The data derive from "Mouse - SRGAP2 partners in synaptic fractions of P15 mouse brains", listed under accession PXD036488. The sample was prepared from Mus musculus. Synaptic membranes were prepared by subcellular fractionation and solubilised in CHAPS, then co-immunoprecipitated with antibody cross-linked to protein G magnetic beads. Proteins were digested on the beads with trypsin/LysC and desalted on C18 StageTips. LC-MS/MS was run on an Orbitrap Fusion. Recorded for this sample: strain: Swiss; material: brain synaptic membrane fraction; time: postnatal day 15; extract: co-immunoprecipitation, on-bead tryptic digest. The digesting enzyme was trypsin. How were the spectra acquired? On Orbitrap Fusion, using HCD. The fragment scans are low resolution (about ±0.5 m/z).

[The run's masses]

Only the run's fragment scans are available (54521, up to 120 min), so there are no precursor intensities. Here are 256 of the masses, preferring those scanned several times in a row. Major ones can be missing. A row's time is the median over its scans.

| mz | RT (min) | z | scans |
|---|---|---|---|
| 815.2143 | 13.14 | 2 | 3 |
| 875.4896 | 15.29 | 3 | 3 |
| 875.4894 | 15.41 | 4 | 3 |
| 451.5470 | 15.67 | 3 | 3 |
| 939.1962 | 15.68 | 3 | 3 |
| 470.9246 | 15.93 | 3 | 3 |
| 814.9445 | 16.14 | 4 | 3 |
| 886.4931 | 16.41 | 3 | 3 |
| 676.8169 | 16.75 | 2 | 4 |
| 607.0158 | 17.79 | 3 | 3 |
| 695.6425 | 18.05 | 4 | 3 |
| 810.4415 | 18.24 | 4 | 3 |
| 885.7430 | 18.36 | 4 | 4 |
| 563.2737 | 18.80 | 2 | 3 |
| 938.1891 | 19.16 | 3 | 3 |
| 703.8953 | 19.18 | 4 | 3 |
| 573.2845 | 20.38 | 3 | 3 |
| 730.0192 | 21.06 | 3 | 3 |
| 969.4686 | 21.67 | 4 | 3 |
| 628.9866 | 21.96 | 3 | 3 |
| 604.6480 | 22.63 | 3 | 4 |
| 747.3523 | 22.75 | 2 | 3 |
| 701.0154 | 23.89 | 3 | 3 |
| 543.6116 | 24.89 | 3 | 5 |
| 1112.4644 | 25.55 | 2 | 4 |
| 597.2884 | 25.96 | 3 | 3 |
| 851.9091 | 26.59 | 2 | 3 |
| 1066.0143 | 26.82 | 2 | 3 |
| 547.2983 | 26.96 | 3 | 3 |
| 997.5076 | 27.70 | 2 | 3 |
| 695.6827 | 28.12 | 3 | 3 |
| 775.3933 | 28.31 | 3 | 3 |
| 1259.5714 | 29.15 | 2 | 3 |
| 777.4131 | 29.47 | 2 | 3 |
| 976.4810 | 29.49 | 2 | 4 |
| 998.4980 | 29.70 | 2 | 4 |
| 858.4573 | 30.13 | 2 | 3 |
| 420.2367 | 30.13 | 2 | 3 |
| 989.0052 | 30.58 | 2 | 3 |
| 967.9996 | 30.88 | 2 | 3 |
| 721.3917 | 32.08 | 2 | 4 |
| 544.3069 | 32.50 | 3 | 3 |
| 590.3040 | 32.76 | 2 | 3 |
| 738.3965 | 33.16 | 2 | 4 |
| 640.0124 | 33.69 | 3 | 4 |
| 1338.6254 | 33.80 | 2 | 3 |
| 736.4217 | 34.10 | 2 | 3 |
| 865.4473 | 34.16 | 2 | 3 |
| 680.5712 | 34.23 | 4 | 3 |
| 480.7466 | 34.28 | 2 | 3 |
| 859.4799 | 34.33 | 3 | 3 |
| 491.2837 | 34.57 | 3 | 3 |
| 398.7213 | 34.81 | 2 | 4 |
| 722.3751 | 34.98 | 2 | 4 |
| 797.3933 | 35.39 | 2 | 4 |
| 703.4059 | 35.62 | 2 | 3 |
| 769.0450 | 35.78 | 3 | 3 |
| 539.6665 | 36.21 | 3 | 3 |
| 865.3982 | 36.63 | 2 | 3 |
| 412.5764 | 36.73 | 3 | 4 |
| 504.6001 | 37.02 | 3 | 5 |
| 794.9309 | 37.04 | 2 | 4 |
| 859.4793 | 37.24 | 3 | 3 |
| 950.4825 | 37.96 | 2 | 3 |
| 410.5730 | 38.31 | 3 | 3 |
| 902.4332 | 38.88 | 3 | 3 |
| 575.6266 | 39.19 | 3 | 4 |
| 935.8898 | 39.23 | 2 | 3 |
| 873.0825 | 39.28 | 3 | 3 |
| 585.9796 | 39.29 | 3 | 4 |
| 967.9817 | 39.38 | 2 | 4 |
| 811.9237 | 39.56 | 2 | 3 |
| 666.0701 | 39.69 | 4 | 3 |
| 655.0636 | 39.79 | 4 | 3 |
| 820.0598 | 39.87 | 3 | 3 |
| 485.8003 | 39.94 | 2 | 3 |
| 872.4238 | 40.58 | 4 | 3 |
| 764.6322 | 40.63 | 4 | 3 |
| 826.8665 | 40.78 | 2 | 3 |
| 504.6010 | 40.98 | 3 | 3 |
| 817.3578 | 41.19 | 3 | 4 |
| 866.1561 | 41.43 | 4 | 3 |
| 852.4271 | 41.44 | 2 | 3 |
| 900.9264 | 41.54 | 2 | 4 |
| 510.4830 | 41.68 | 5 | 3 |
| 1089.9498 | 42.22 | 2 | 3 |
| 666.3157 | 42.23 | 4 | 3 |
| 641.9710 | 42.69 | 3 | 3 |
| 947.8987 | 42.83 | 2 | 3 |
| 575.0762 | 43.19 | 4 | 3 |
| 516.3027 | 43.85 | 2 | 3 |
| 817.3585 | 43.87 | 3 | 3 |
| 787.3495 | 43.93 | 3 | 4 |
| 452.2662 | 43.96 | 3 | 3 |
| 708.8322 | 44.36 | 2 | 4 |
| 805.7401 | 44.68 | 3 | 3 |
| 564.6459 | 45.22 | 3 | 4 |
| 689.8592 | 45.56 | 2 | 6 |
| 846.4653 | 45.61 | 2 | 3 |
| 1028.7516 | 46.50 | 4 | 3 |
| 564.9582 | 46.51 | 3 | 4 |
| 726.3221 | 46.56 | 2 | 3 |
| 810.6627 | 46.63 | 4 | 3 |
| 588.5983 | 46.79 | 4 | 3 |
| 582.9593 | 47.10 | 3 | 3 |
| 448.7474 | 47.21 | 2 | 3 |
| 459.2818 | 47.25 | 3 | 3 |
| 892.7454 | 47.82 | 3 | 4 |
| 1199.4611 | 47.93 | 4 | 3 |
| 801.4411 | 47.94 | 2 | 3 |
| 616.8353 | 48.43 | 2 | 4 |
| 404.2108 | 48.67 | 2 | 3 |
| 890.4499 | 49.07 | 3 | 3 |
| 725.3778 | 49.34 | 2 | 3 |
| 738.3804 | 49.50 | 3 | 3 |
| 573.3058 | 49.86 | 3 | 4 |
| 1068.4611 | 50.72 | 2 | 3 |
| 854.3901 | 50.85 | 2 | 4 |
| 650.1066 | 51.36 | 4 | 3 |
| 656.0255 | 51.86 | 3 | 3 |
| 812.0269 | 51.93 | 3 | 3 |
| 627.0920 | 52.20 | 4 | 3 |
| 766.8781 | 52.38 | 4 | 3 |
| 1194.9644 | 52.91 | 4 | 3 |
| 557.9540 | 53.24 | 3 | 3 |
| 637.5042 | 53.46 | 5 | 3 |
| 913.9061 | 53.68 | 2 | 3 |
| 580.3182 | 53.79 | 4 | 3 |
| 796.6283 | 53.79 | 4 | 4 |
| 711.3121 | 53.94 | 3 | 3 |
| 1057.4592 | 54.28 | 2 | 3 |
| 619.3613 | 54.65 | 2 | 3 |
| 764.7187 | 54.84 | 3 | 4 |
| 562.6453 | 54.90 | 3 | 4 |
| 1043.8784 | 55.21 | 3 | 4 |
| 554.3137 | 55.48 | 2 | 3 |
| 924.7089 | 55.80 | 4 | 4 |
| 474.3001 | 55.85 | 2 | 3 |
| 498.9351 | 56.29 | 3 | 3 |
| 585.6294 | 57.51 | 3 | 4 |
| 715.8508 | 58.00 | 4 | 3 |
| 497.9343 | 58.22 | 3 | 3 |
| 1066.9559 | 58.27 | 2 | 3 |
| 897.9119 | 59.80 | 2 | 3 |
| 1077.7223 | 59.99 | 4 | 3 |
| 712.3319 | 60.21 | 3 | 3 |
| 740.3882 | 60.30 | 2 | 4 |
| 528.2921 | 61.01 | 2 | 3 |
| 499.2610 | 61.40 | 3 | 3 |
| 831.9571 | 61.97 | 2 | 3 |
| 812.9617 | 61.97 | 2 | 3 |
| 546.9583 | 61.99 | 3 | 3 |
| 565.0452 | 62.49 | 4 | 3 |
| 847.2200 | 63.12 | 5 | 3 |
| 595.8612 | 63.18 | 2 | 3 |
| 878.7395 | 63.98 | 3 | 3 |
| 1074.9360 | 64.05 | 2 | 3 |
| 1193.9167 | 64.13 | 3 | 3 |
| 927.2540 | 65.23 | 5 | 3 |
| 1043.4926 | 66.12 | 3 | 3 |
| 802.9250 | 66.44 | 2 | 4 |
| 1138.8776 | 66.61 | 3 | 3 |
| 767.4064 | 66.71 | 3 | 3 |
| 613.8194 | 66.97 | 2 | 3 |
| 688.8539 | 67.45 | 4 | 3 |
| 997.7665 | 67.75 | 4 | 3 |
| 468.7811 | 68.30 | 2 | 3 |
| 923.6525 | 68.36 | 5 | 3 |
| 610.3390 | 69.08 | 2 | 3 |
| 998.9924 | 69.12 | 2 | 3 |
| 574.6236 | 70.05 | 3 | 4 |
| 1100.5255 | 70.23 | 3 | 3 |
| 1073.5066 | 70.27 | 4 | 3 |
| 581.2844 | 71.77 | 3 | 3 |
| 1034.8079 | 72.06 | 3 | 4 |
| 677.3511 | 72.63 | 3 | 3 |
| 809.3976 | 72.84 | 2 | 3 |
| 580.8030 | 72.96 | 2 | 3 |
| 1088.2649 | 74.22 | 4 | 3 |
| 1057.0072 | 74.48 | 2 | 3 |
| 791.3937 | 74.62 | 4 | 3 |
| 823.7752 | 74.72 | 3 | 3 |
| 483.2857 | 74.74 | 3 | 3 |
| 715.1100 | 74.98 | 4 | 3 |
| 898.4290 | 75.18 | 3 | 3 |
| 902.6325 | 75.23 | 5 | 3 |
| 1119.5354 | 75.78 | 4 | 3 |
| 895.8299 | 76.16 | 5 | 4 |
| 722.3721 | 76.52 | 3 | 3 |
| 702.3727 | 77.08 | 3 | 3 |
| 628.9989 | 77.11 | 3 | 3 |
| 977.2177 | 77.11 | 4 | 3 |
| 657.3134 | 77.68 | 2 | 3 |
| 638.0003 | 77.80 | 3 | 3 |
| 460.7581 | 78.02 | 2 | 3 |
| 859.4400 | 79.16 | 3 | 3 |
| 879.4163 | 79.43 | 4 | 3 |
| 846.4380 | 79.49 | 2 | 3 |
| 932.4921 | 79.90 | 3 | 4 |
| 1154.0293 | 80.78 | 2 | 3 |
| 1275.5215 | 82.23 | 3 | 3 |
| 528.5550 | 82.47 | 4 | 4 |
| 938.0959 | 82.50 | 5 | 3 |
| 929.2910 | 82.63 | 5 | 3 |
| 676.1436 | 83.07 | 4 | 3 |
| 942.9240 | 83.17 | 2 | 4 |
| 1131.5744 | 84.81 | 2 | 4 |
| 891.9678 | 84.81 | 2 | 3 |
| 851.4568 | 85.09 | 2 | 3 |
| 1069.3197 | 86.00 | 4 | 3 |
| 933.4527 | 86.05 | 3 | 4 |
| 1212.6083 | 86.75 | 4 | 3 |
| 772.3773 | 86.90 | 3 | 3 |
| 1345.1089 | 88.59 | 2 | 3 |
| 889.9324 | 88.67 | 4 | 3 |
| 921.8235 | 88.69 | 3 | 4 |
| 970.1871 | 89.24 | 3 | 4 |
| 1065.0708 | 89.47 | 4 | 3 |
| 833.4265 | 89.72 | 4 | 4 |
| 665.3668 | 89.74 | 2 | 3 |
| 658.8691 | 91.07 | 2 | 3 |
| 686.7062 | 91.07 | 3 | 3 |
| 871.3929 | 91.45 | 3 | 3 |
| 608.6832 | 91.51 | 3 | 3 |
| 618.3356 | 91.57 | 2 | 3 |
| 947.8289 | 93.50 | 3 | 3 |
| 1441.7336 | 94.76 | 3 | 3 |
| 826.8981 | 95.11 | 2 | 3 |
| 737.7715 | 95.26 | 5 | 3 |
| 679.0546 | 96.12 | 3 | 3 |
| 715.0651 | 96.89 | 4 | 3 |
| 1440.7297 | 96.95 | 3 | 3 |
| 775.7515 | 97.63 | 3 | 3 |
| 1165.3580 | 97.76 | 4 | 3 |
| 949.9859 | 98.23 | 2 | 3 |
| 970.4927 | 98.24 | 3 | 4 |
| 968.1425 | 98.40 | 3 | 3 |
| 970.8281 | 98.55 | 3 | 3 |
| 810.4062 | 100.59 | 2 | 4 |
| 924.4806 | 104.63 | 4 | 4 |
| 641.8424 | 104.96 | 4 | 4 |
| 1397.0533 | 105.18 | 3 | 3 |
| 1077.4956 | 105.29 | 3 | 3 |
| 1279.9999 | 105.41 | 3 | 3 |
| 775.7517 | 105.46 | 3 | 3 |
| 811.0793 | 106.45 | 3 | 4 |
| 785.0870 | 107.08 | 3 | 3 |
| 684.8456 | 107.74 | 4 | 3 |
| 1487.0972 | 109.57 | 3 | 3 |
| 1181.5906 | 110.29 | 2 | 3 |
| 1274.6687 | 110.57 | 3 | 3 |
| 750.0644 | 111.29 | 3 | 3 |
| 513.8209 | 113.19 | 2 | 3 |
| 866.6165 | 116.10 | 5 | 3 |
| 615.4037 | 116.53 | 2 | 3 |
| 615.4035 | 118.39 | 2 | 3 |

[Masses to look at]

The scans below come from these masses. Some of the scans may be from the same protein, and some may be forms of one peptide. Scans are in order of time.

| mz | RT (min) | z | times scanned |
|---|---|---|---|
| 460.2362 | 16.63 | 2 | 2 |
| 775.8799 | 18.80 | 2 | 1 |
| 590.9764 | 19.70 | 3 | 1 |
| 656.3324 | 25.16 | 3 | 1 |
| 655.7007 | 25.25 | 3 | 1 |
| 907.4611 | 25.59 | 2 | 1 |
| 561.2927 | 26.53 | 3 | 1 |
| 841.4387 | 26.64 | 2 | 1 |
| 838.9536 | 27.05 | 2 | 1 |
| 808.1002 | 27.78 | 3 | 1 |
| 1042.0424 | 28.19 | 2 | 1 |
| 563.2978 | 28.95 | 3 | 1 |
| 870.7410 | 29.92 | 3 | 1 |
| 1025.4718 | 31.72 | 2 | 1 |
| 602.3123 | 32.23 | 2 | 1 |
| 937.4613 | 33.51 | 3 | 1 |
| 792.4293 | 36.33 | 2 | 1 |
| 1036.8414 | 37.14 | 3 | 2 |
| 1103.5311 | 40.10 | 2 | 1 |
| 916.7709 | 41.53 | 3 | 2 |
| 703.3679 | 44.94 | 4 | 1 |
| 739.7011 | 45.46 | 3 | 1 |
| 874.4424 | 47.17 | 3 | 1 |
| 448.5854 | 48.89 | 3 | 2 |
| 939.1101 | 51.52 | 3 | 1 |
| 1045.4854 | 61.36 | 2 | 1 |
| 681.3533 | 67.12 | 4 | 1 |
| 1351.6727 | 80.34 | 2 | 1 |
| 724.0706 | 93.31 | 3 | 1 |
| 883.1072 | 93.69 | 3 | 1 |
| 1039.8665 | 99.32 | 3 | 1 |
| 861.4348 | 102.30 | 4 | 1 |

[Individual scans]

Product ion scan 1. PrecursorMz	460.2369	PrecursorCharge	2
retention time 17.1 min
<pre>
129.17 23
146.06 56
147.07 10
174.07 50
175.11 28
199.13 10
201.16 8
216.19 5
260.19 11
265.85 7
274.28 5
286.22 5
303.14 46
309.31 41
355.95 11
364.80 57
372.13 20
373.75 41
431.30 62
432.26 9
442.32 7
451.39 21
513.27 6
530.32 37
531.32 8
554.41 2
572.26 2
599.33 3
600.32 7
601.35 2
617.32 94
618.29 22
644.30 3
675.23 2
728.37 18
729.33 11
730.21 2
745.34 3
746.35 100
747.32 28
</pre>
Rank 1: [Acetyl]-MESVKQR
Conf.: secure, 99%
Other possibilities: none
From: Vesicular glutamate transporter 2 (Slc17a6, Q8BLE7)
Assigned peaks: 146.06 [a1]; 174.07 [b1]; 175.11 [y1]; 265.85 [y4++]; 286.22 [y2-NH3]; 303.14 [y2 or b2]; 309.31 [y5++ or b5++]; 372.13 [b3-H2O]; 373.75 [y6++]; 431.30 [y3]; 432.26 [y3 isotope]; 451.39 [p-H2O++]; 513.27 [y4-NH3]; 530.32 [y4]; 531.32 [y4 isotope]; 617.32 [y5]; 618.29 [y5 isotope]; 728.37 [y6-H2O or b6-NH3]; 745.34 [b6]; 746.35 [y6]; 747.32 [y6 isotope]

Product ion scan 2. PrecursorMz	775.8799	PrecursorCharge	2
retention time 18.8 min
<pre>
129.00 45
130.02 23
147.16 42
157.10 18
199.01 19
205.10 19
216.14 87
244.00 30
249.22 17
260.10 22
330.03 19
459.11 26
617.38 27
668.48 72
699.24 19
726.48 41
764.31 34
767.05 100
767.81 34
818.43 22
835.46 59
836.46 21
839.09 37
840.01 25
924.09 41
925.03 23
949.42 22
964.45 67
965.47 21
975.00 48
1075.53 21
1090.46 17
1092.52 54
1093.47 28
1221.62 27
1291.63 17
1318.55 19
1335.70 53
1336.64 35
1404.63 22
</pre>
Rank 1: SQNEQEAFRSNLK
Conf.: secure, 99%
Other possibilities: none
From: Homer protein homolog 1 (Homer1, Q9Z2Y3)
Assigned peaks: 129.00 [y1-H2O]; 147.16 [y1]; 199.01 [b2-NH3]; 216.14 [b2]; 260.10 [y2]; 330.03 [b3]; 459.11 [b4]; 617.38 [y5]; 668.48 [y11++]; 699.24 [b6-NH3]; 764.31 [y6]; 767.05 [p-H2O++]; 818.43 [y7-NH3]; 835.46 [y7]; 836.46 [y7 isotope]; 964.45 [y8]; 965.47 [y8 isotope]; 1075.53 [y9-NH3]; 1090.46 [b9]; 1092.52 [y9]; 1093.47 [y9 isotope]; 1221.62 [y10]; 1291.63 [b11]; 1318.55 [y11-NH3]; 1335.70 [y11]; 1336.64 [y11 isotope]; 1404.63 [b12]

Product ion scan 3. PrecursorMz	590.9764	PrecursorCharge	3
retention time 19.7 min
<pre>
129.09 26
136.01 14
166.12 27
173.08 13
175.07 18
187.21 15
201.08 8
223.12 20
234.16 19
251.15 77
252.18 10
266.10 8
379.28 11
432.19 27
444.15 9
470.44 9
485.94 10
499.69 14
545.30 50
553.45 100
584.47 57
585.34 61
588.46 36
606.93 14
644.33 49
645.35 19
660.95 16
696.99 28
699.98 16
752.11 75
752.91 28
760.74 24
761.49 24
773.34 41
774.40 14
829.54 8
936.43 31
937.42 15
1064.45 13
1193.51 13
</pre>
Rank 1: LHQAKEQYEVLQER
Conf.: secure, 99%
Other possibilities: none
From: Microtubule-actin cross-linking factor 1, isoforms 1/2/3/4 (Macf1, Q9QXZ0)
Assigned peaks: 136.01 [immonium Y]; 175.07 [y1]; 223.12 [a2]; 251.15 [b2]; 379.28 [b3]; 432.19 [y3]; 499.69 [b8++]; 545.30 [y4]; 553.45 [y13+++]; 588.46 [y9-H2O++]; 644.33 [y5]; 645.35 [y5 isotope]; 696.99 [y11++]; 760.74 [y12++]; 773.34 [y6]; 774.40 [y6 isotope]; 829.54 [y13++]; 936.43 [y7]; 937.42 [y7 isotope]; 1064.45 [y8]; 1193.51 [y9]

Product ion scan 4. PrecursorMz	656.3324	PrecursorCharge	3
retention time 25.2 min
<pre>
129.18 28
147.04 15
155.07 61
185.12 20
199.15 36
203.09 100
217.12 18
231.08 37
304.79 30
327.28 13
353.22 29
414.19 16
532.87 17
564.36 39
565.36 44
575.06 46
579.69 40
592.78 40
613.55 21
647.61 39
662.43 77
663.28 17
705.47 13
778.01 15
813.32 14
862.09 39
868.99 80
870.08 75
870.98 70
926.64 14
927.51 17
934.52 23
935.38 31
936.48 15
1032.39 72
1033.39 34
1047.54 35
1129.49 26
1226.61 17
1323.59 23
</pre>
Rank 1: VMPTKSPPPPGGGSLGMNSR
Conf.: probable, 90%
Other possibilities: none
From: Myocyte-specific enhancer factor 2A (Mef2a, Q60929)
Assigned peaks: 203.09 [a2]; 231.08 [b2]; 564.36 [y5]; 565.36 [y12++]; 579.69 [y18+++]; 613.55 [y13++]; 662.43 [y14++]; 868.99 [y18++]; 934.52 [y19++]; 935.38 [y10]; 936.48 [y10 isotope]; 1032.39 [y11]; 1033.39 [y11 isotope]; 1129.49 [y12]; 1226.61 [y13]; 1323.59 [y14]

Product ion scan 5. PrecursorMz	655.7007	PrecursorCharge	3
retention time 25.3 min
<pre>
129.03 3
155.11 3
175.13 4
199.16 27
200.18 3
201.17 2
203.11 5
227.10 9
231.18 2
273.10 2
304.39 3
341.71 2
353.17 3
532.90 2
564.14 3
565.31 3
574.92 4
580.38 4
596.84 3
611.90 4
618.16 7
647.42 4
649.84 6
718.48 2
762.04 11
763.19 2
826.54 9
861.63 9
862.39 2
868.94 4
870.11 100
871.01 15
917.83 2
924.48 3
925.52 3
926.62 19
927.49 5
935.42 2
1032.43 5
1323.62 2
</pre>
Rank 1: LLSESNERLQLHLKER
Conf.: secure, 99%
Other possibilities: none
From: Liprin-alpha-3 (Ppfia3, P60469)
Assigned peaks: 175.13 [y1]; 199.16 [a2]; 227.10 [b2]; 273.10 [y4++]; 304.39 [y2]; 341.71 [y5++]; 580.38 [y14+++]; 596.84 [y9++]; 618.16 [y15+++]; 649.84 [p-H2O+++]; 718.48 [y11++]; 762.04 [y12++]; 826.54 [y13++]; 870.11 [y14++]; 926.62 [y15++]

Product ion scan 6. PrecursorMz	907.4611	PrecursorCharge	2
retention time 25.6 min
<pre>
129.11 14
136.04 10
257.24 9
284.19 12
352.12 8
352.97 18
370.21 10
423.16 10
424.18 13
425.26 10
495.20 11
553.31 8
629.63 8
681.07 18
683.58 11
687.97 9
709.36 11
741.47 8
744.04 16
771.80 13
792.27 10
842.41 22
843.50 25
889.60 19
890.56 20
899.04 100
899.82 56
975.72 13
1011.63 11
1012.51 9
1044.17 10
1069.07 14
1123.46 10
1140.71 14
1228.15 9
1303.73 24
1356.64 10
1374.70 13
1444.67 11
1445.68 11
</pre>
Rank 1: QQLAAYQEEAERLHK
Conf.: secure, 99%
Other possibilities: none
From: Homer protein homolog 1 (Homer1, Q9Z2Y3)
Assigned peaks: 129.11 [y1-H2O]; 136.04 [immonium Y]; 257.24 [b2]; 284.19 [y2]; 352.12 [b3-H2O]; 370.21 [b3]; 423.16 [b4-H2O]; 424.18 [b4-NH3]; 495.20 [b5-NH3]; 553.31 [y4]; 709.36 [b12++]; 843.50 [y14++]; 1011.63 [y8]; 1012.51 [y8 isotope]; 1356.64 [y11-NH3]; 1444.67 [y12]; 1445.68 [y12 isotope]

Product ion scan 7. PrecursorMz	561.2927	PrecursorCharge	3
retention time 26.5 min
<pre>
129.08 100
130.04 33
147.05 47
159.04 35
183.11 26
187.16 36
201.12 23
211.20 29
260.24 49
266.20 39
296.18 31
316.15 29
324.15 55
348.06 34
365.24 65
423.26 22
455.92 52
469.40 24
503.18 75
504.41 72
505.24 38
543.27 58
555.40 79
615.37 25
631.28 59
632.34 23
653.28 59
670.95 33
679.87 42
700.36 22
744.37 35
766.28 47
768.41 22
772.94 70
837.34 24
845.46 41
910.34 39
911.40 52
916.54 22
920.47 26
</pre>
Rank 1: HWEAELATLKGNNAK
Conf.: secure, 99%
Other possibilities: none
From: Homer protein homolog 1 (Homer1, Q9Z2Y3)
Assigned peaks: 129.08 [y1-H2O]; 147.05 [y1]; 159.04 [immonium W]; 201.12 [y2-NH3]; 296.18 [a2]; 316.15 [y6++]; 324.15 [b2]; 423.26 [y8++]; 503.18 [y5]; 555.40 [p-H2O+++]; 615.37 [y12++]; 631.28 [y6]; 632.34 [y6 isotope]; 653.28 [b5]; 679.87 [y13++]; 744.37 [y7]; 766.28 [b6]; 768.41 [b14++]; 772.94 [y14++]; 837.34 [b7]; 845.46 [y8]; 916.54 [y9]

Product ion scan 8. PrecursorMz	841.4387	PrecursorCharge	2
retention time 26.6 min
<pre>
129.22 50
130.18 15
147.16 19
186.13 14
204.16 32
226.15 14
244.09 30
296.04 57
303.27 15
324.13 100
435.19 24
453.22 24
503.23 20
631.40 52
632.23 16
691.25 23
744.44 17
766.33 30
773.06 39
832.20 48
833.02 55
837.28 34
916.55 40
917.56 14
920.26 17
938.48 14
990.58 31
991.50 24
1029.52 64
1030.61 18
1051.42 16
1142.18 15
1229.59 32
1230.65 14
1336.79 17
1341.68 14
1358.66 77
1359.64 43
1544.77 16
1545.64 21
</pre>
The same neutral mass as scan 7, in a different charge state and at about the same time. Shared peaks include that scan's b6, b7, y1, y5, y6, y7, y9 and y14++.
Rank 1: HWEAELATLKGNNAK
Conf.: secure, 99%
Other possibilities: none
From: Homer protein homolog 1 (Homer1, Q9Z2Y3)
Assigned peaks: 129.22 [y1-H2O]; 147.16 [y1]; 296.04 [a2]; 324.13 [b2]; 435.19 [b3-H2O]; 453.22 [b3]; 503.23 [y5]; 631.40 [y6]; 632.23 [y6 isotope]; 744.44 [y7]; 766.33 [b6]; 773.06 [y14++]; 832.20 [p-H2O++]; 837.28 [b7]; 916.55 [y9]; 917.56 [y9 isotope]; 920.26 [b8-H2O]; 938.48 [b8]; 1029.52 [y10]; 1030.61 [y10 isotope]; 1051.42 [b9]; 1229.59 [y12]; 1230.65 [y12 isotope]; 1341.68 [y13-NH3]; 1358.66 [y13]; 1359.64 [y13 isotope]; 1544.77 [y14]

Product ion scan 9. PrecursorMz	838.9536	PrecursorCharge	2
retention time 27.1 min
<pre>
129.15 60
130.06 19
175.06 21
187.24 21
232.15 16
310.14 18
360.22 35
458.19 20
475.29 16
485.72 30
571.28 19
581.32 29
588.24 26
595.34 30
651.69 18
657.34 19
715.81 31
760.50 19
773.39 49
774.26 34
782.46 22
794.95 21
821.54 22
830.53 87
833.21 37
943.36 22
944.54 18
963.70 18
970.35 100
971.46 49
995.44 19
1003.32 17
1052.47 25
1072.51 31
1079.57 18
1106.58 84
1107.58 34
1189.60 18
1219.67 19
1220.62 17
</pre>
Rank 1: AKEEIYNQLLDKGR
Conf.: probable, 90%
Other possibilities: KAEEIYNQLLDKGR [outside chance, 10%]
From: Microtubule-actin cross-linking factor 1, isoforms 1/2/3/4 (Macf1, Q9QXZ0)
Assigned peaks for the first candidate: 175.06 [y1]; 232.15 [y2]; 360.22 [y3]; 458.19 [b4]; 475.29 [y4]; 571.28 [b5]; 588.24 [y5]; 943.36 [y8]; 1072.51 [b9-NH3]; 1106.58 [y9]; 1107.58 [y9 isotope]; 1219.67 [y10]; 1220.62 [y10 isotope]

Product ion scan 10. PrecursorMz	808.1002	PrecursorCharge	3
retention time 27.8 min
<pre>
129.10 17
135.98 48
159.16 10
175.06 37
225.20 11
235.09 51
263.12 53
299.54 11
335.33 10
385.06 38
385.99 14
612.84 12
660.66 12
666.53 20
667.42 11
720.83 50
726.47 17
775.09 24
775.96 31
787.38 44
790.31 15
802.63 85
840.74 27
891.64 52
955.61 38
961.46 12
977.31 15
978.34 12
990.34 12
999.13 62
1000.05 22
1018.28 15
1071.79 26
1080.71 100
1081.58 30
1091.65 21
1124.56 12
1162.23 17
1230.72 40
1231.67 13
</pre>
Rank 1: VYYSQTTQTESRPLVAPGIRR
Conf.: secure, 99%
Other possibilities: none
From: ATP-sensitive inward rectifier potassium channel 10 (Kcnj10, Q9JM63)
Assigned peaks: 135.98 [immonium Y]; 175.06 [y1]; 235.09 [a2]; 263.12 [b2]; 299.54 [y5++]; 335.33 [y6++]; 385.06 [y7++]; 666.53 [y18+++]; 720.83 [y19+++]; 726.47 [y13++]; 775.09 [y20+++]; 790.31 [y14++]; 840.74 [y15++]; 891.64 [y16++]; 955.61 [y17++]; 961.46 [b17++]; 990.34 [b18++ or y18-H2O++]; 999.13 [y18++]; 1071.79 [y19-H2O++]; 1080.71 [y19++]; 1124.56 [b20++]; 1162.23 [y20++]

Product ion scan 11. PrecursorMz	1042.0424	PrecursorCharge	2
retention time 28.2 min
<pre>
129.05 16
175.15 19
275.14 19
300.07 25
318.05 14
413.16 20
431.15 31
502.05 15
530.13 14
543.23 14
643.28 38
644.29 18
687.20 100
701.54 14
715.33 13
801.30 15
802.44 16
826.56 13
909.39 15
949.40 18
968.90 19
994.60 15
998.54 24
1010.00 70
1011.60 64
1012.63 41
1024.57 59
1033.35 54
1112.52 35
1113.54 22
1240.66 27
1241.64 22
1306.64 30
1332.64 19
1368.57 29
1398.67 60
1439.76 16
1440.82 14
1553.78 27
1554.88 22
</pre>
Rank 1: SETLVNAQQTPLGTPKENR
Conf.: secure, 99%
Other possibilities: none
From: Paralemmin-1 (Palm, Q9Z0P4)
Assigned peaks: 175.15 [y1]; 300.07 [b3-H2O]; 318.05 [b3]; 413.16 [b4-H2O]; 431.15 [b4]; 530.13 [b5]; 643.28 [y5]; 644.29 [b6]; 715.33 [b7]; 801.30 [y7]; 998.54 [y18++]; 1011.60 [y9]; 1012.63 [y9 isotope]; 1033.35 [p-H2O++]; 1112.52 [y10]; 1113.54 [y10 isotope]; 1240.66 [y11]; 1241.64 [y11 isotope]; 1368.57 [y12]; 1439.76 [y13]; 1440.82 [y13 isotope]; 1553.78 [y14]; 1554.88 [y14 isotope]

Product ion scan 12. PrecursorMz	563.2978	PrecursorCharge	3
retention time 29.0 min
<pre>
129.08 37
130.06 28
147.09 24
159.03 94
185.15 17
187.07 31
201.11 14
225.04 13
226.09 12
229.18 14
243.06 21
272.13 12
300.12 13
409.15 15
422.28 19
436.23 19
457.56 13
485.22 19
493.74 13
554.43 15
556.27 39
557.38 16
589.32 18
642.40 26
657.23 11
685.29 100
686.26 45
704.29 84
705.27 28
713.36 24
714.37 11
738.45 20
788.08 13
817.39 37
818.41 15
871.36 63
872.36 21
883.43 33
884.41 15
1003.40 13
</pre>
Rank 1: SRQLAEWLDDAKQK
Conf.: secure, 99%
Other possibilities: none
From: Liprin-alpha-3 (Ppfia3, P60469)
Assigned peaks: 129.08 [y1-H2O]; 147.09 [y1]; 159.03 [immonium W]; 187.07 [b3++]; 243.06 [b4++]; 409.15 [y7++]; 436.23 [b7++]; 485.22 [b4]; 556.27 [b5]; 557.38 [b5 isotope]; 589.32 [y5]; 685.29 [b6]; 686.26 [b6 isotope]; 704.29 [y6]; 705.27 [y6 isotope]; 817.39 [y7]; 818.41 [y7 isotope]; 871.36 [b7]; 872.36 [b7 isotope]; 1003.40 [y8]

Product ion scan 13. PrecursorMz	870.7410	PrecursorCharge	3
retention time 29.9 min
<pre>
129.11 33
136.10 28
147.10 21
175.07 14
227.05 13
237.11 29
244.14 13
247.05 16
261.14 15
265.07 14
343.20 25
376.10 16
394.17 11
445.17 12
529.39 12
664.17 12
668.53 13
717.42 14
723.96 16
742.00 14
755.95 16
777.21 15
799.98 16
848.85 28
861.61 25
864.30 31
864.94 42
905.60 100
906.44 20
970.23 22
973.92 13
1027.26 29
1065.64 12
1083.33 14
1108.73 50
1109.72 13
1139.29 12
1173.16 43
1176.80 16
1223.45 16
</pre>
Rank 1: YTEYNEPHESRTNSDIVEALNK at M+1
Conf.: probable, 85%
Other possibilities: none of these [outside chance, 15%]
From: a variant or close relative of Myocyte-specific enhancer factor 2A (Mef2a, Q60929)
Assigned peaks: 129.11 [y1-H2O]; 136.10 [immonium Y]; 147.10 [y1]; 237.11 [a2]; 244.14 [y2-NH3]; 247.05 [b2-H2O]; 261.14 [y2]; 265.07 [b2]; 376.10 [b3-H2O]; 394.17 [b3]; 445.17 [y4]; 723.96 [y13++]; 864.30 [p-H2O+++]; 905.60 [y16++]; 970.23 [y17++]; 1027.26 [y18++]; 1083.33 [b18++]; 1108.73 [y19++]; 1173.16 [y20++]

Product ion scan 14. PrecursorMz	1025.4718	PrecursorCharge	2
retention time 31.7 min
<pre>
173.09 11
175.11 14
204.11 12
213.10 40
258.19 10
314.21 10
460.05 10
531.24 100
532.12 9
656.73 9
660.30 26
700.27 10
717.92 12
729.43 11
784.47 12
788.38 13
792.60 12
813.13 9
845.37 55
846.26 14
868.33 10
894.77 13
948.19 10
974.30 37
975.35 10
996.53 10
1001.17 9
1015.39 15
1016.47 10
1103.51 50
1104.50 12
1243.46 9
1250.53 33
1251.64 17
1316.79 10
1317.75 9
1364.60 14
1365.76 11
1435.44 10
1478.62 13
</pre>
Rank 1: VLETENNFEEGQEPSATR
Conf.: secure, 99%
Other possibilities: none
From: Microtubule-actin cross-linking factor 1, isoforms 1/2/3/4 (Macf1, Q9QXZ0)
Assigned peaks: 175.11 [y1]; 213.10 [b2]; 258.19 [y2-H2O]; 314.21 [a3]; 531.24 [y5]; 532.12 [y5 isotope]; 660.30 [y6]; 788.38 [y7]; 845.37 [y8]; 846.26 [y8 isotope]; 974.30 [y9]; 975.35 [y9 isotope]; 1103.51 [y10]; 1104.50 [y10 isotope]; 1250.53 [y11]; 1251.64 [y11 isotope]; 1364.60 [y12]; 1365.76 [y12 isotope]; 1478.62 [y13]

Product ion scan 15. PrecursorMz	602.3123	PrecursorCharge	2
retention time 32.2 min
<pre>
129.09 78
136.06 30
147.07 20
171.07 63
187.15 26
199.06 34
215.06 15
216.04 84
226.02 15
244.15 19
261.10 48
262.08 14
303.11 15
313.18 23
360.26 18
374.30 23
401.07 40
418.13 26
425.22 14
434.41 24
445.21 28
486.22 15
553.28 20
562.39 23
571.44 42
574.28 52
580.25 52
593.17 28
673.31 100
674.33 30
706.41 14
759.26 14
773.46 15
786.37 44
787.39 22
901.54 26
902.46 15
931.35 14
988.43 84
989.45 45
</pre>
Rank 1: TNSDIVEALNK
Conf.: secure, 99%
Other possibilities: none
From: a variant or close relative of Myocyte-specific enhancer factor 2A (Mef2a, Q60929)
Assigned peaks: 129.09 [y1-H2O]; 147.07 [y1]; 199.06 [b2-NH3]; 216.04 [b2]; 244.15 [y2-NH3]; 261.10 [y2]; 303.11 [b3]; 374.30 [y3]; 401.07 [b4-NH3]; 418.13 [b4]; 445.21 [y4]; 574.28 [y5]; 593.17 [p-H2O++]; 673.31 [y6]; 674.33 [y6 isotope]; 759.26 [b7]; 786.37 [y7]; 787.39 [y7 isotope]; 901.54 [y8]; 902.46 [y8 isotope]; 988.43 [y9]; 989.45 [y9 isotope]

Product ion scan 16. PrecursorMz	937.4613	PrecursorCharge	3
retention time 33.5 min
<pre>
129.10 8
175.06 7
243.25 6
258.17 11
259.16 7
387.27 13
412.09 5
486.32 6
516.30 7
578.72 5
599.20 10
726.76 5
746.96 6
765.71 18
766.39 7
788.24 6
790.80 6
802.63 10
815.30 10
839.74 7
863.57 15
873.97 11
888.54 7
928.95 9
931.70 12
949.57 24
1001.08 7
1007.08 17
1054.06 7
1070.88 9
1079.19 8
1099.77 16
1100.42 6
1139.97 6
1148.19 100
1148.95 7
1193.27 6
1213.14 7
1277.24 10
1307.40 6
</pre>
Rank 1: SGLEEPGKDGDGQTLANGLGPVGESNRR
Conf.: probable, 90%
Other possibilities: none
From: Liprin-alpha-3 (Ppfia3, P60469)
Assigned peaks: 175.06 [y1]; 258.17 [b3]; 387.27 [b4]; 516.30 [b5]; 765.71 [y23+++]; 863.57 [y17++]; 931.70 [p-H2O+++]; 1007.08 [y20++]; 1070.88 [y21++]; 1099.77 [y22++]; 1148.19 [y23++]; 1277.24 [y25++]

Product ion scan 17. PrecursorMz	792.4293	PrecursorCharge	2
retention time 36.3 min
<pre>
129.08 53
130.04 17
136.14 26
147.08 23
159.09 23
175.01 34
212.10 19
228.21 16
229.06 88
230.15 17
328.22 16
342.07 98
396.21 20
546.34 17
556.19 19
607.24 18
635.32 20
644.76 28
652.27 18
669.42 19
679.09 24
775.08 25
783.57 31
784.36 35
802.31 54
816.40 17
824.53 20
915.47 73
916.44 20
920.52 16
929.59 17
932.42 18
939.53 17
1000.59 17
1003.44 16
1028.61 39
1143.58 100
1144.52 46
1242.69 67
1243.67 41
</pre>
Rank 1: NNLVDIIQQNKER
Conf.: secure, 99%
Other possibilities: none
From: Dual specificity calcium/calmodulin-dependent 3',5'-cyclic nucleotide phosphodiesterase 1A (Pde1a, Q61481)
Assigned peaks: 175.01 [y1]; 212.10 [b2-NH3]; 229.06 [b2]; 342.07 [b3]; 546.34 [y4]; 556.19 [b5]; 652.27 [b6-NH3]; 669.42 [b6]; 783.57 [p-H2O++]; 802.31 [y6]; 915.47 [y7]; 916.44 [y7 isotope]; 1028.61 [y8]; 1143.58 [y9]; 1144.52 [y9 isotope]; 1242.69 [y10]; 1243.67 [y10 isotope]

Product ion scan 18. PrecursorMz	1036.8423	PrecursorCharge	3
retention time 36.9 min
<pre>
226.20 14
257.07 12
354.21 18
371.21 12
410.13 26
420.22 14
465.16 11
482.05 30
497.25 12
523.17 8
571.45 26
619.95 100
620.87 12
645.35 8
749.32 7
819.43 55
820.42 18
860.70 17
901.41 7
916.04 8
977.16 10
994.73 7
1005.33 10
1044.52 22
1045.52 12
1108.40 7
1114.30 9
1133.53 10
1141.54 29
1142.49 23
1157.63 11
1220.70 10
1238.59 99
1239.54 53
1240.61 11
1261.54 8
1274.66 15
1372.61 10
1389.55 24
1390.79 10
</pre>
Rank 1: MTPSGFQQQQQQPQQQPPPQPPQPQPR
Conf.: probable, 90%
Other possibilities: none
From: Myocyte-specific enhancer factor 2A (Mef2a, Q60929)
Assigned peaks: 410.13 [y7++]; 497.25 [y4]; 523.17 [y9++]; 571.45 [y10++]; 619.95 [y11++]; 749.32 [b7]; 819.43 [y7]; 820.42 [y7 isotope]; 860.70 [y15++]; 1005.33 [b9]; 1044.52 [y9]; 1045.52 [y9 isotope]; 1133.53 [b10]; 1141.54 [y10]; 1142.49 [y10 isotope]; 1238.59 [y11]; 1239.54 [y11 isotope]; 1261.54 [b11]; 1372.61 [b12-NH3]; 1389.55 [b12]

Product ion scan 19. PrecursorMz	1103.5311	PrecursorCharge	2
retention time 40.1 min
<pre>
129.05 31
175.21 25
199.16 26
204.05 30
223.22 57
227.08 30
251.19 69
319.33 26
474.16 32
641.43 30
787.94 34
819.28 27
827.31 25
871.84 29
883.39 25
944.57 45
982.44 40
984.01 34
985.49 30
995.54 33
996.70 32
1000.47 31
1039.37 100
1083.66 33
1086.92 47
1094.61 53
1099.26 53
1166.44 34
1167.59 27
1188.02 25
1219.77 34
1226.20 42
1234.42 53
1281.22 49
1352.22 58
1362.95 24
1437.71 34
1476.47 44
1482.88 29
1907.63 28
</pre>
Rank 1: HISSSQELLGDGPPGPGSPMSR
Conf.: probable, 90%
Other possibilities: none
From: Caskin-1 (Caskin1, Q6P9K8)
Assigned peaks: 175.21 [y1]; 223.22 [a2]; 251.19 [b2]; 982.44 [y10]; 995.54 [b9]; 1039.37 [y11]; 1094.61 [p-H2O++]; 1167.59 [b11]; 1437.71 [y15]

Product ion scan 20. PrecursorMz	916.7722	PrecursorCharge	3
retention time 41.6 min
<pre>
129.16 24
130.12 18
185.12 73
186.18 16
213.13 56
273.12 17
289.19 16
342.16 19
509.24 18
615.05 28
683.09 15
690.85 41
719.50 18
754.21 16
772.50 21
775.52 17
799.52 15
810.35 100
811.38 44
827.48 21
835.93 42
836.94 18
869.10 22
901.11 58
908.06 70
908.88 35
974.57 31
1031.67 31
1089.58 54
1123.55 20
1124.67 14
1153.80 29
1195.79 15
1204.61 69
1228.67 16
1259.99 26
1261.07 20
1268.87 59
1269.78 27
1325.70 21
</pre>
Rank 1: VLETENNFEEGQ[Deamidated]EPSATRNLVNEK
Conf.: uncertain, 45%
Other possibilities: VLETEN[Deamidated]NFEEGQEPSATRNLVNEK [outside chance, 15%]; VLETENN[Deamidated]FEEGQEPSATRNLVNEK [outside chance, 10%]; VLETENNFEEGQEPSATRN[Deamidated]LVNEK [outside chance, 5%]; none of these [outside chance, 25%]
From: Microtubule-actin cross-linking factor 1, isoforms 1/2/3/4 (Macf1, Q9QXZ0), if the peptide is right
Assigned peaks for the first candidate: 129.16 [y1-H2O]; 185.12 [a2]; 213.13 [b2]; 342.16 [b3]; 615.05 [y11++]; 772.50 [y14++]; 901.11 [y16++]; 1031.67 [y18++]; 1153.80 [y20++]; 1228.67 [y11]; 1268.87 [y22++]

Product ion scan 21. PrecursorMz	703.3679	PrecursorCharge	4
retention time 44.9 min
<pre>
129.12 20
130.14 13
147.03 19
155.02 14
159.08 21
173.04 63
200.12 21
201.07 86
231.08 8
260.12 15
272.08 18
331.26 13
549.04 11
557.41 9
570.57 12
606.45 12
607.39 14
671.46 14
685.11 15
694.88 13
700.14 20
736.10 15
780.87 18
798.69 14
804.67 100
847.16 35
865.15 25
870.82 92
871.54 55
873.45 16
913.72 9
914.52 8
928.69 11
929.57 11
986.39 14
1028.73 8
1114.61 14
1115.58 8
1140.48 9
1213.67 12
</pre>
Rank 1: AEAQAQRAQEEQAWVQLKEQEVLK
Conf.: secure, 99%
Other possibilities: none
From: Small ribosomal subunit protein mS26 (Mrps26, Q80ZS3)
Assigned peaks: 129.12 [y1-H2O]; 147.03 [y1]; 159.08 [immonium W]; 173.04 [a2]; 201.07 [b2]; 260.12 [y2]; 272.08 [b3]; 736.10 [y12++]; 780.87 [y19+++]; 804.67 [y20+++]; 847.16 [y21+++]; 870.82 [y22+++]; 873.45 [y7]; 913.72 [y23+++]; 986.39 [y8]; 1028.73 [y17++]; 1114.61 [y9]; 1115.58 [y9 isotope]; 1213.67 [y10]

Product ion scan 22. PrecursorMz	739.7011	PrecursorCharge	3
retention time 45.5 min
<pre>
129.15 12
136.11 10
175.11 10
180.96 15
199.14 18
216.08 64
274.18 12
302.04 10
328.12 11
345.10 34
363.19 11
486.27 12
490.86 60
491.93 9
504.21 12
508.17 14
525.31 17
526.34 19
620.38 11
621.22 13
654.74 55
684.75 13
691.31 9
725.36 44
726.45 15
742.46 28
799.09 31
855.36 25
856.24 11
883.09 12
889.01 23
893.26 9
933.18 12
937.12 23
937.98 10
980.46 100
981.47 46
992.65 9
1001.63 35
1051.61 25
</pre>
Rank 1: SQEYLLDEGMAPGTPPKEVR
Conf.: secure, 99%
Other possibilities: none
From: Caskin-1 (Caskin1, Q6P9K8)
Assigned peaks: 136.11 [immonium Y]; 175.11 [y1]; 216.08 [b2]; 274.18 [y2]; 328.12 [b3-NH3]; 345.10 [b3]; 363.19 [y6++]; 490.86 [y9++]; 508.17 [b4]; 526.34 [y10++]; 620.38 [y12++]; 621.22 [b5]; 684.75 [y13++]; 725.36 [y6]; 726.45 [y6 isotope]; 742.46 [y14++]; 799.09 [y15++]; 855.36 [y16++]; 937.12 [y17++]; 980.46 [y9]; 981.47 [y9 isotope]; 992.65 [y18-H2O++]; 1001.63 [y18++]; 1051.61 [y10]

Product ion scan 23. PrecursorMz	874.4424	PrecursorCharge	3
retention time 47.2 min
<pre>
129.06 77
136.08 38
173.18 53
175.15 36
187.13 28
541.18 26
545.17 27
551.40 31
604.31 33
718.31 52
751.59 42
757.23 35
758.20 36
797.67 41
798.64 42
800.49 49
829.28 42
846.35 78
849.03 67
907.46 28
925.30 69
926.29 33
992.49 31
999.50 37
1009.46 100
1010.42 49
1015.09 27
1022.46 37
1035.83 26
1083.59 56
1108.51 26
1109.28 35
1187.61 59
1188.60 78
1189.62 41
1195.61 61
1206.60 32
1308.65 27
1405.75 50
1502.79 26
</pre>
Rank 1: AKEPDTGPEPPPPLSVYQNGTATVR
Conf.: secure, 99%
Other possibilities: none
From: Caskin-1 (Caskin1, Q6P9K8)
Assigned peaks: 136.08 [immonium Y]; 175.15 [y1]; 541.18 [b5]; 604.31 [y6]; 718.31 [y7]; 757.23 [b15++]; 800.49 [y15++]; 846.35 [y8]; 849.03 [y16++]; 907.46 [b9-H2O]; 925.30 [b9]; 926.29 [b9 isotope]; 992.49 [y9-NH3]; 1009.46 [y9]; 1010.42 [y9 isotope]; 1022.46 [b10]; 1108.51 [y10]; 1195.61 [y11]; 1308.65 [y12]; 1405.75 [y13]; 1502.79 [y14]

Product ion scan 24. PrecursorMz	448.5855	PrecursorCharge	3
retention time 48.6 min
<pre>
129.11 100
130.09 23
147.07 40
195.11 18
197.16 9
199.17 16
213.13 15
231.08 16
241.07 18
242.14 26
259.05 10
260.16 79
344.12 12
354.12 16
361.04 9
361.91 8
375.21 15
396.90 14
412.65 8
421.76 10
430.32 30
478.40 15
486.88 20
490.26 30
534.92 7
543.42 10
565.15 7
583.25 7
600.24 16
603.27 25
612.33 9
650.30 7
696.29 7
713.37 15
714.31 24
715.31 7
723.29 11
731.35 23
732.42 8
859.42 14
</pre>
Rank 1: EELLKQLDDLK
Conf.: secure, 99%
Other possibilities: none
From: Large ribosomal subunit protein uL29 (Rpl35, Q6ZWV7)
Assigned peaks: 129.11 [y1-H2O]; 147.07 [y1]; 231.08 [a2]; 241.07 [b2-H2O]; 242.14 [y2-H2O]; 259.05 [b2]; 260.16 [y2]; 344.12 [a3]; 354.12 [b3-H2O]; 375.21 [y3]; 430.32 [y7++]; 486.88 [y8++]; 490.26 [y4]; 543.42 [y9++]; 603.27 [y5]; 713.37 [y6-H2O or a6]; 714.31 [y6-NH3]; 715.31 [y6-NH3 isotope]; 731.35 [y6]; 732.42 [y6 isotope]; 859.42 [y7]

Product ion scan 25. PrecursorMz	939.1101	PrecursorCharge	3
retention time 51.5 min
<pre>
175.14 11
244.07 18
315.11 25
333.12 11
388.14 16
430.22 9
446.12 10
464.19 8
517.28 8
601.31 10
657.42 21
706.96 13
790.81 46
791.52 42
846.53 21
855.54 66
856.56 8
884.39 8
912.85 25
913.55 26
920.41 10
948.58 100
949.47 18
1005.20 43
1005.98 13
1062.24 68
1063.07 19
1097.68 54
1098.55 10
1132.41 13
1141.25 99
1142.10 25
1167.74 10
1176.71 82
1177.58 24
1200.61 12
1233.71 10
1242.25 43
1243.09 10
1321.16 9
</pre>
Rank 1: SSSAMASANLADEPAPDVEAEDGRLGVR
Conf.: secure, 99%
Other possibilities: none
From: Caskin-1 (Caskin1, Q6P9K8)
Assigned peaks: 175.14 [y1 or b2]; 244.07 [b3-H2O]; 315.11 [b4-H2O]; 333.12 [b4]; 446.12 [b5-H2O]; 464.19 [b5]; 517.28 [b6-H2O]; 657.42 [y6]; 706.96 [y13++]; 790.81 [y15++]; 855.54 [y16++]; 884.39 [y8-NH3]; 912.85 [y17++]; 920.41 [b10]; 948.58 [y18++]; 1005.20 [y19++]; 1062.24 [y20++]; 1097.68 [y21++]; 1141.25 [y22++]; 1167.74 [y23-H2O++]; 1176.71 [y23++]; 1200.61 [y11]; 1242.25 [y24++]; 1321.16 [y26++ or b27++]

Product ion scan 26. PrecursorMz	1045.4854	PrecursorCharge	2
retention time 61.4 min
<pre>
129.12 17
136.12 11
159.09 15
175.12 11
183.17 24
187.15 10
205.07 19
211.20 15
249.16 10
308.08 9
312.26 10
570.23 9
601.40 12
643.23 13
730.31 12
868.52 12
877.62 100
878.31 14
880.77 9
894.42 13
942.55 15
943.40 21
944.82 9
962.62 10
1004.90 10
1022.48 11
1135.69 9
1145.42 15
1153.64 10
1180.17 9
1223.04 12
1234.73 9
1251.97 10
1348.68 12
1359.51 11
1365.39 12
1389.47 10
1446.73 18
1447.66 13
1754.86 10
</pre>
Rank 1: GM[Oxidation]MPPLSEEEELELNAQR at M+1
Conf.: probable, 85%
Other possibilities: none of these [outside chance, 15%]
From: Myocyte-specific enhancer factor 2A (Mef2a, Q60929)
Assigned peaks: 175.12 [y1]; 187.15 [b2-H2O]; 205.07 [b2]; 308.08 [a3]; 601.40 [y5]; 643.23 [b6]; 730.31 [b7 or y6]; 868.52 [y15-H2O++]; 877.62 [y15++]; 943.40 [y16++]; 1359.51 [b12 or y11]; 1446.73 [y12]; 1447.66 [y12 isotope]

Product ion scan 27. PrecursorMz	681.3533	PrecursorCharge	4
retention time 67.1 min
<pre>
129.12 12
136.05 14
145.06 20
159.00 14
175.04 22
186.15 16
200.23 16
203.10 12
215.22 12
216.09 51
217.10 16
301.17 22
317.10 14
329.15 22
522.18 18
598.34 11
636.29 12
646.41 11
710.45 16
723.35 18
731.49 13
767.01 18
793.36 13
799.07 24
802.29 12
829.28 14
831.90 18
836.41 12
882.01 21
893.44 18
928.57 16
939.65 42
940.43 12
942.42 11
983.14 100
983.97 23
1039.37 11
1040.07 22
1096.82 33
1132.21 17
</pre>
Rank 1: SGAIMANLSDTEIQREIGISNPLHR
Conf.: secure, 99%
Other possibilities: none
From: Liprin-alpha-3 (Ppfia3, P60469)
Assigned peaks: 145.06 [b2]; 175.04 [y1]; 216.09 [b3]; 301.17 [a4]; 329.15 [b4]; 522.18 [y4]; 636.29 [y5]; 646.41 [y11++]; 710.45 [y12++]; 723.35 [y6]; 731.49 [y19+++]; 767.01 [y13++]; 831.90 [y14++]; 836.41 [y7]; 882.01 [y15++]; 893.44 [y8]; 939.65 [y16++]; 942.42 [b10-H2O]; 983.14 [y17++]; 1096.82 [y19++]; 1132.21 [y20++]

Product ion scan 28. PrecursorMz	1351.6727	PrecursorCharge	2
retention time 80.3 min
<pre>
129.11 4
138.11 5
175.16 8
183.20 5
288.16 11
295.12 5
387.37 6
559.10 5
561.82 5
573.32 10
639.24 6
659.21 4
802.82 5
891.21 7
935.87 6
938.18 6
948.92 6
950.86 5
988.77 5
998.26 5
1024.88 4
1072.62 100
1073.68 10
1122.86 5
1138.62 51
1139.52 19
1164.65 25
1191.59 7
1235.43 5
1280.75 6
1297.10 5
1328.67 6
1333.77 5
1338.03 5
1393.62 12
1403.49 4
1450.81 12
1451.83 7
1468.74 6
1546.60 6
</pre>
Rank 1: TGSEPSPPQGGGSLGPSAPPEEIWVLR
Conf.: probable, 90%
Other possibilities: none
From: Caskin-1 (Caskin1, Q6P9K8)
Assigned peaks: 175.16 [y1]; 288.16 [y2]; 387.37 [y3]; 559.10 [b6]; 573.32 [y4]; 639.24 [b7-NH3]; 1072.62 [y21++]; 1138.62 [y9]; 1164.65 [y23++]; 1191.59 [y10-H2O]; 1235.43 [b14-NH3]; 1393.62 [y12]; 1450.81 [y13]; 1451.83 [y13 isotope]; 1546.60 [b18-H2O]

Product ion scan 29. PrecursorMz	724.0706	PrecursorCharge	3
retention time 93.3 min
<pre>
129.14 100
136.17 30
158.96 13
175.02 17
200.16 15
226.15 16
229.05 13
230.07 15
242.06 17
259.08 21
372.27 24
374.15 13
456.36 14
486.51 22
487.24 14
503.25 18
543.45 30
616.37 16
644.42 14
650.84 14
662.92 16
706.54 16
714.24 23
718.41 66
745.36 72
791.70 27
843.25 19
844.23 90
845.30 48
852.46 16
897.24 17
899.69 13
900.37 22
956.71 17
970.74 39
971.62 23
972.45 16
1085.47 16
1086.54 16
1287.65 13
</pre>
Against scan 24, this peptide measures about 826.46 Da heavier. The peaks in common include that scan's b2. Shifted by that mass, divided by the ion's charge: that scan's y8++ to 900.37 (y15++ here), y9++ to 956.71 (y16++ here).
Rank 1: EELLKQ[Deamidated]LDDLKVELSQLR
Conf.: probable, 85%
Other possibilities: none of these [outside chance, 15%]
From: Large ribosomal subunit protein uL29 (Rpl35, Q6ZWV7)
Assigned peaks: 175.02 [y1]; 259.08 [b2]; 372.27 [b3]; 503.25 [y4]; 543.45 [y9++ or b9++]; 616.37 [y5]; 718.41 [p-H2O+++]; 745.36 [y6]; 900.37 [y15++]; 956.71 [y16++]; 970.74 [b8]; 971.62 [b8 isotope]; 1085.47 [b9]

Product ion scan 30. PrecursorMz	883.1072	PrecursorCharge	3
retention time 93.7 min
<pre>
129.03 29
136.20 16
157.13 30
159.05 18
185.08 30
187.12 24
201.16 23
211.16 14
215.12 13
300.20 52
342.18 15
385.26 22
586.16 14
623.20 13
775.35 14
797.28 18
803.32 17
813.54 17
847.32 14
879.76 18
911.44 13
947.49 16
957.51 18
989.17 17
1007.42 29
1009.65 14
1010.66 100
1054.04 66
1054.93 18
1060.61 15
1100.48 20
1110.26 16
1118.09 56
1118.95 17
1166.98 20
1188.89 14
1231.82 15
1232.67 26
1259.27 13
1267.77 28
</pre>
Rank 1: IADLQSPLFRGPDDDPATLFEMAK
Conf.: probable, 90%
Other possibilities: none
From: Sacsin (Sacs, Q9JLC8)
Assigned peaks: 129.03 [y1-H2O]; 157.13 [a2]; 185.08 [b2]; 201.16 [y2-NH3]; 300.20 [b3]; 385.26 [a4]; 957.51 [a9]; 1007.42 [y9]; 1010.66 [y18++]; 1054.04 [y19++]; 1118.09 [y20++]; 1267.77 [y23++]

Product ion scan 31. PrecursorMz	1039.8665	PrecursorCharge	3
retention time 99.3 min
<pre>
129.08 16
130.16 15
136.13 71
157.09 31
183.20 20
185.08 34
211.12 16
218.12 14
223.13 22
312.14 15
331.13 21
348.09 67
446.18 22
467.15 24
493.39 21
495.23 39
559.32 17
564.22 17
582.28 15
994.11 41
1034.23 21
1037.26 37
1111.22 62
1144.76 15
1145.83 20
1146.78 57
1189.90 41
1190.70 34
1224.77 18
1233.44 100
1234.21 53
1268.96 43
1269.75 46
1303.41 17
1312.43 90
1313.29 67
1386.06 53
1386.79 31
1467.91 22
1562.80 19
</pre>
Rank 1: SPYFSASSAFSPTILSSDKETIEIIDLAK
Conf.: probable, 90%
Other possibilities: none
From: Kinesin-like protein KIF21A (Kif21a, Q9QXL2)
Assigned peaks: 129.08 [y1-H2O]; 136.13 [immonium Y]; 157.09 [a2]; 185.08 [b2]; 218.12 [y2]; 331.13 [y3]; 348.09 [b3]; 446.18 [y4]; 467.15 [a4]; 495.23 [b4]; 559.32 [y5]; 564.22 [b5-H2O]; 582.28 [b5]; 1034.23 [p-H2O+++]; 1037.26 [y19++]; 1144.76 [y10]; 1145.83 [y21++]; 1189.90 [y22++]; 1233.44 [y23++]; 1268.96 [y24++]; 1303.41 [y25-H2O++]; 1312.43 [y25++]; 1386.06 [y26++]

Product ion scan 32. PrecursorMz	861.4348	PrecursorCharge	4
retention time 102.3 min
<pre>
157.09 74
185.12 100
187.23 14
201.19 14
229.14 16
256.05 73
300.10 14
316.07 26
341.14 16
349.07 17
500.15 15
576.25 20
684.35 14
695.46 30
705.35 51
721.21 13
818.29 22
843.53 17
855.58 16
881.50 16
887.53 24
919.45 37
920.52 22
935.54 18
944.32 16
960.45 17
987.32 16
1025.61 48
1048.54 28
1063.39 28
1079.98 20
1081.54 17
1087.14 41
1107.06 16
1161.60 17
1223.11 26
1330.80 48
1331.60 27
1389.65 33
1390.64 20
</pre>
Rank 1: ALALDEAVSQSAQFHDKIEPMLETLENLSSR
Conf.: secure, 99%
Other possibilities: none
From: Microtubule-actin cross-linking factor 1, isoforms 1/2/3/4 (Macf1, Q9QXZ0)
Assigned peaks: 157.09 [a2 or y1-H2O]; 185.12 [b2]; 256.05 [b3]; 349.07 [y3]; 576.25 [y5]; 684.35 [b7]; 695.46 [y12++]; 705.35 [y6]; 818.29 [y7]; 887.53 [y23+++]; 919.45 [y8]; 920.52 [y8 isotope]; 944.32 [y25+++]; 987.32 [y26+++]; 1025.61 [y27+++]; 1048.54 [y9]; 1063.39 [y28+++]; 1079.98 [y18++]; 1087.14 [y29+++]; 1161.60 [y10]; 1223.11 [y21++]; 1330.80 [y23++]; 1389.65 [y12]; 1390.64 [y12 isotope]

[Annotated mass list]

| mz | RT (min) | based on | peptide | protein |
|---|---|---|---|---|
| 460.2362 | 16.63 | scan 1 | [Acetyl]-MESVKQR | Slc17a6 |
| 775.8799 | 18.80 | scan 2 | SQNEQEAFRSNLK | Homer1 |
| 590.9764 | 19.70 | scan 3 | LHQAKEQYEVLQER | Macf1 |
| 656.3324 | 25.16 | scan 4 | VMPTKSPPPPGGGSLGMNSR | Mef2a |
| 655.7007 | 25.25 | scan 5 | LLSESNERLQLHLKER | Ppfia3 |
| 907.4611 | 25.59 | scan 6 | QQLAAYQEEAERLHK | Homer1 |
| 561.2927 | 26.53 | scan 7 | HWEAELATLKGNNAK | Homer1 |
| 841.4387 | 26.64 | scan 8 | HWEAELATLKGNNAK | Homer1 |
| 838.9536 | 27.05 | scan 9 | AKEEIYNQLLDKGR | Macf1 |
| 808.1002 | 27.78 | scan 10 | VYYSQTTQTESRPLVAPGIRR | Kcnj10 |
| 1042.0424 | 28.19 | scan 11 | SETLVNAQQTPLGTPKENR | Palm |
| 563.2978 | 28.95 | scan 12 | SRQLAEWLDDAKQK | Ppfia3 |
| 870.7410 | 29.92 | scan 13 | YTEYNEPHESRTNSDIVEALNK at M+1 | a variant or close relative of Mef2a |
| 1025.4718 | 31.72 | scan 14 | VLETENNFEEGQEPSATR | Macf1 |
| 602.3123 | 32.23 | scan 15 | TNSDIVEALNK | a variant or close relative of Mef2a |
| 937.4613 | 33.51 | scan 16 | SGLEEPGKDGDGQTLANGLGPVGESNRR | Ppfia3 |
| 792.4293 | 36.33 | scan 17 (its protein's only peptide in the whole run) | NNLVDIIQQNKER | Pde1a (rests on one peptide) |
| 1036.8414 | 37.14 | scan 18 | MTPSGFQQQQQQPQQQPPPQPPQPQPR | Mef2a |
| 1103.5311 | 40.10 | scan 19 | HISSSQELLGDGPPGPGSPMSR | Caskin1 |
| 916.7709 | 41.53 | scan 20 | VLETENNFEEGQ[Deamidated]EPSATRNLVNEK (only a guess) | Macf1, if the peptide is right |
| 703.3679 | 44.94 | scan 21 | AEAQAQRAQEEQAWVQLKEQEVLK | Mrps26 |
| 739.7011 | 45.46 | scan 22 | SQEYLLDEGMAPGTPPKEVR | Caskin1 |
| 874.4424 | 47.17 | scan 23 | AKEPDTGPEPPPPLSVYQNGTATVR | Caskin1 |
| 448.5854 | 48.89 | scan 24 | EELLKQLDDLK | Rpl35 |
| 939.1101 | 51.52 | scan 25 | SSSAMASANLADEPAPDVEAEDGRLGVR | Caskin1 |
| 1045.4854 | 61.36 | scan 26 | GM[Oxidation]MPPLSEEEELELNAQR at M+1 | Mef2a |
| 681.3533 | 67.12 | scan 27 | SGAIMANLSDTEIQREIGISNPLHR | Ppfia3 |
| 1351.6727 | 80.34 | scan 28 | TGSEPSPPQGGGSLGPSAPPEEIWVLR | Caskin1 |
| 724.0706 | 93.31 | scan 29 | EELLKQ[Deamidated]LDDLKVELSQLR | Rpl35 |
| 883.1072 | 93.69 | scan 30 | IADLQSPLFRGPDDDPATLFEMAK | Sacs |
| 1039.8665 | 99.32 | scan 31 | SPYFSASSAFSPTILSSDKETIEIIDLAK | Kif21a |
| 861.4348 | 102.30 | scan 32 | ALALDEAVSQSAQFHDKIEPMLETLENLSSR | Macf1 |

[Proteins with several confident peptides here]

- Scans 2, 6, 7 and 8: 3 peptides of Homer protein homolog 1 (Homer1, Q9Z2Y3). These scans cover residues 194-208, 225-239 and 327-339 of its 366 residues.
- Scans 3, 9, 14 and 32: 4 peptides of Microtubule-actin cross-linking factor 1, isoforms 1/2/3/4 (Macf1, Q9QXZ0). These scans cover residues 3664-3677, 3911-3928, 5839-5869 and 6340-6353 of its 7354 residues. Scan 20 may belong here too.
- Scans 4, 13, 15, 18 and 26: 5 peptides of Myocyte-specific enhancer factor 2A (Mef2a, Q60929) or of its close relatives.
- Scans 5, 12, 16 and 27: 4 peptides of Liprin-alpha-3 (Ppfia3, P60469). These scans cover residues 207-234, 347-360, 437-452 and 867-891 of its 1194 residues.
- Scans 19, 22, 23, 25 and 28: 5 peptides of Caskin-1 (Caskin1, Q6P9K8). These scans cover residues 353-379, 706-747, 955-982 and 1156-1180 of its 1431 residues.
- Scans 24 and 29: 2 peptides of Large ribosomal subunit protein uL29 (Rpl35, Q6ZWV7). These scans cover residues 15-32 of its 123 residues.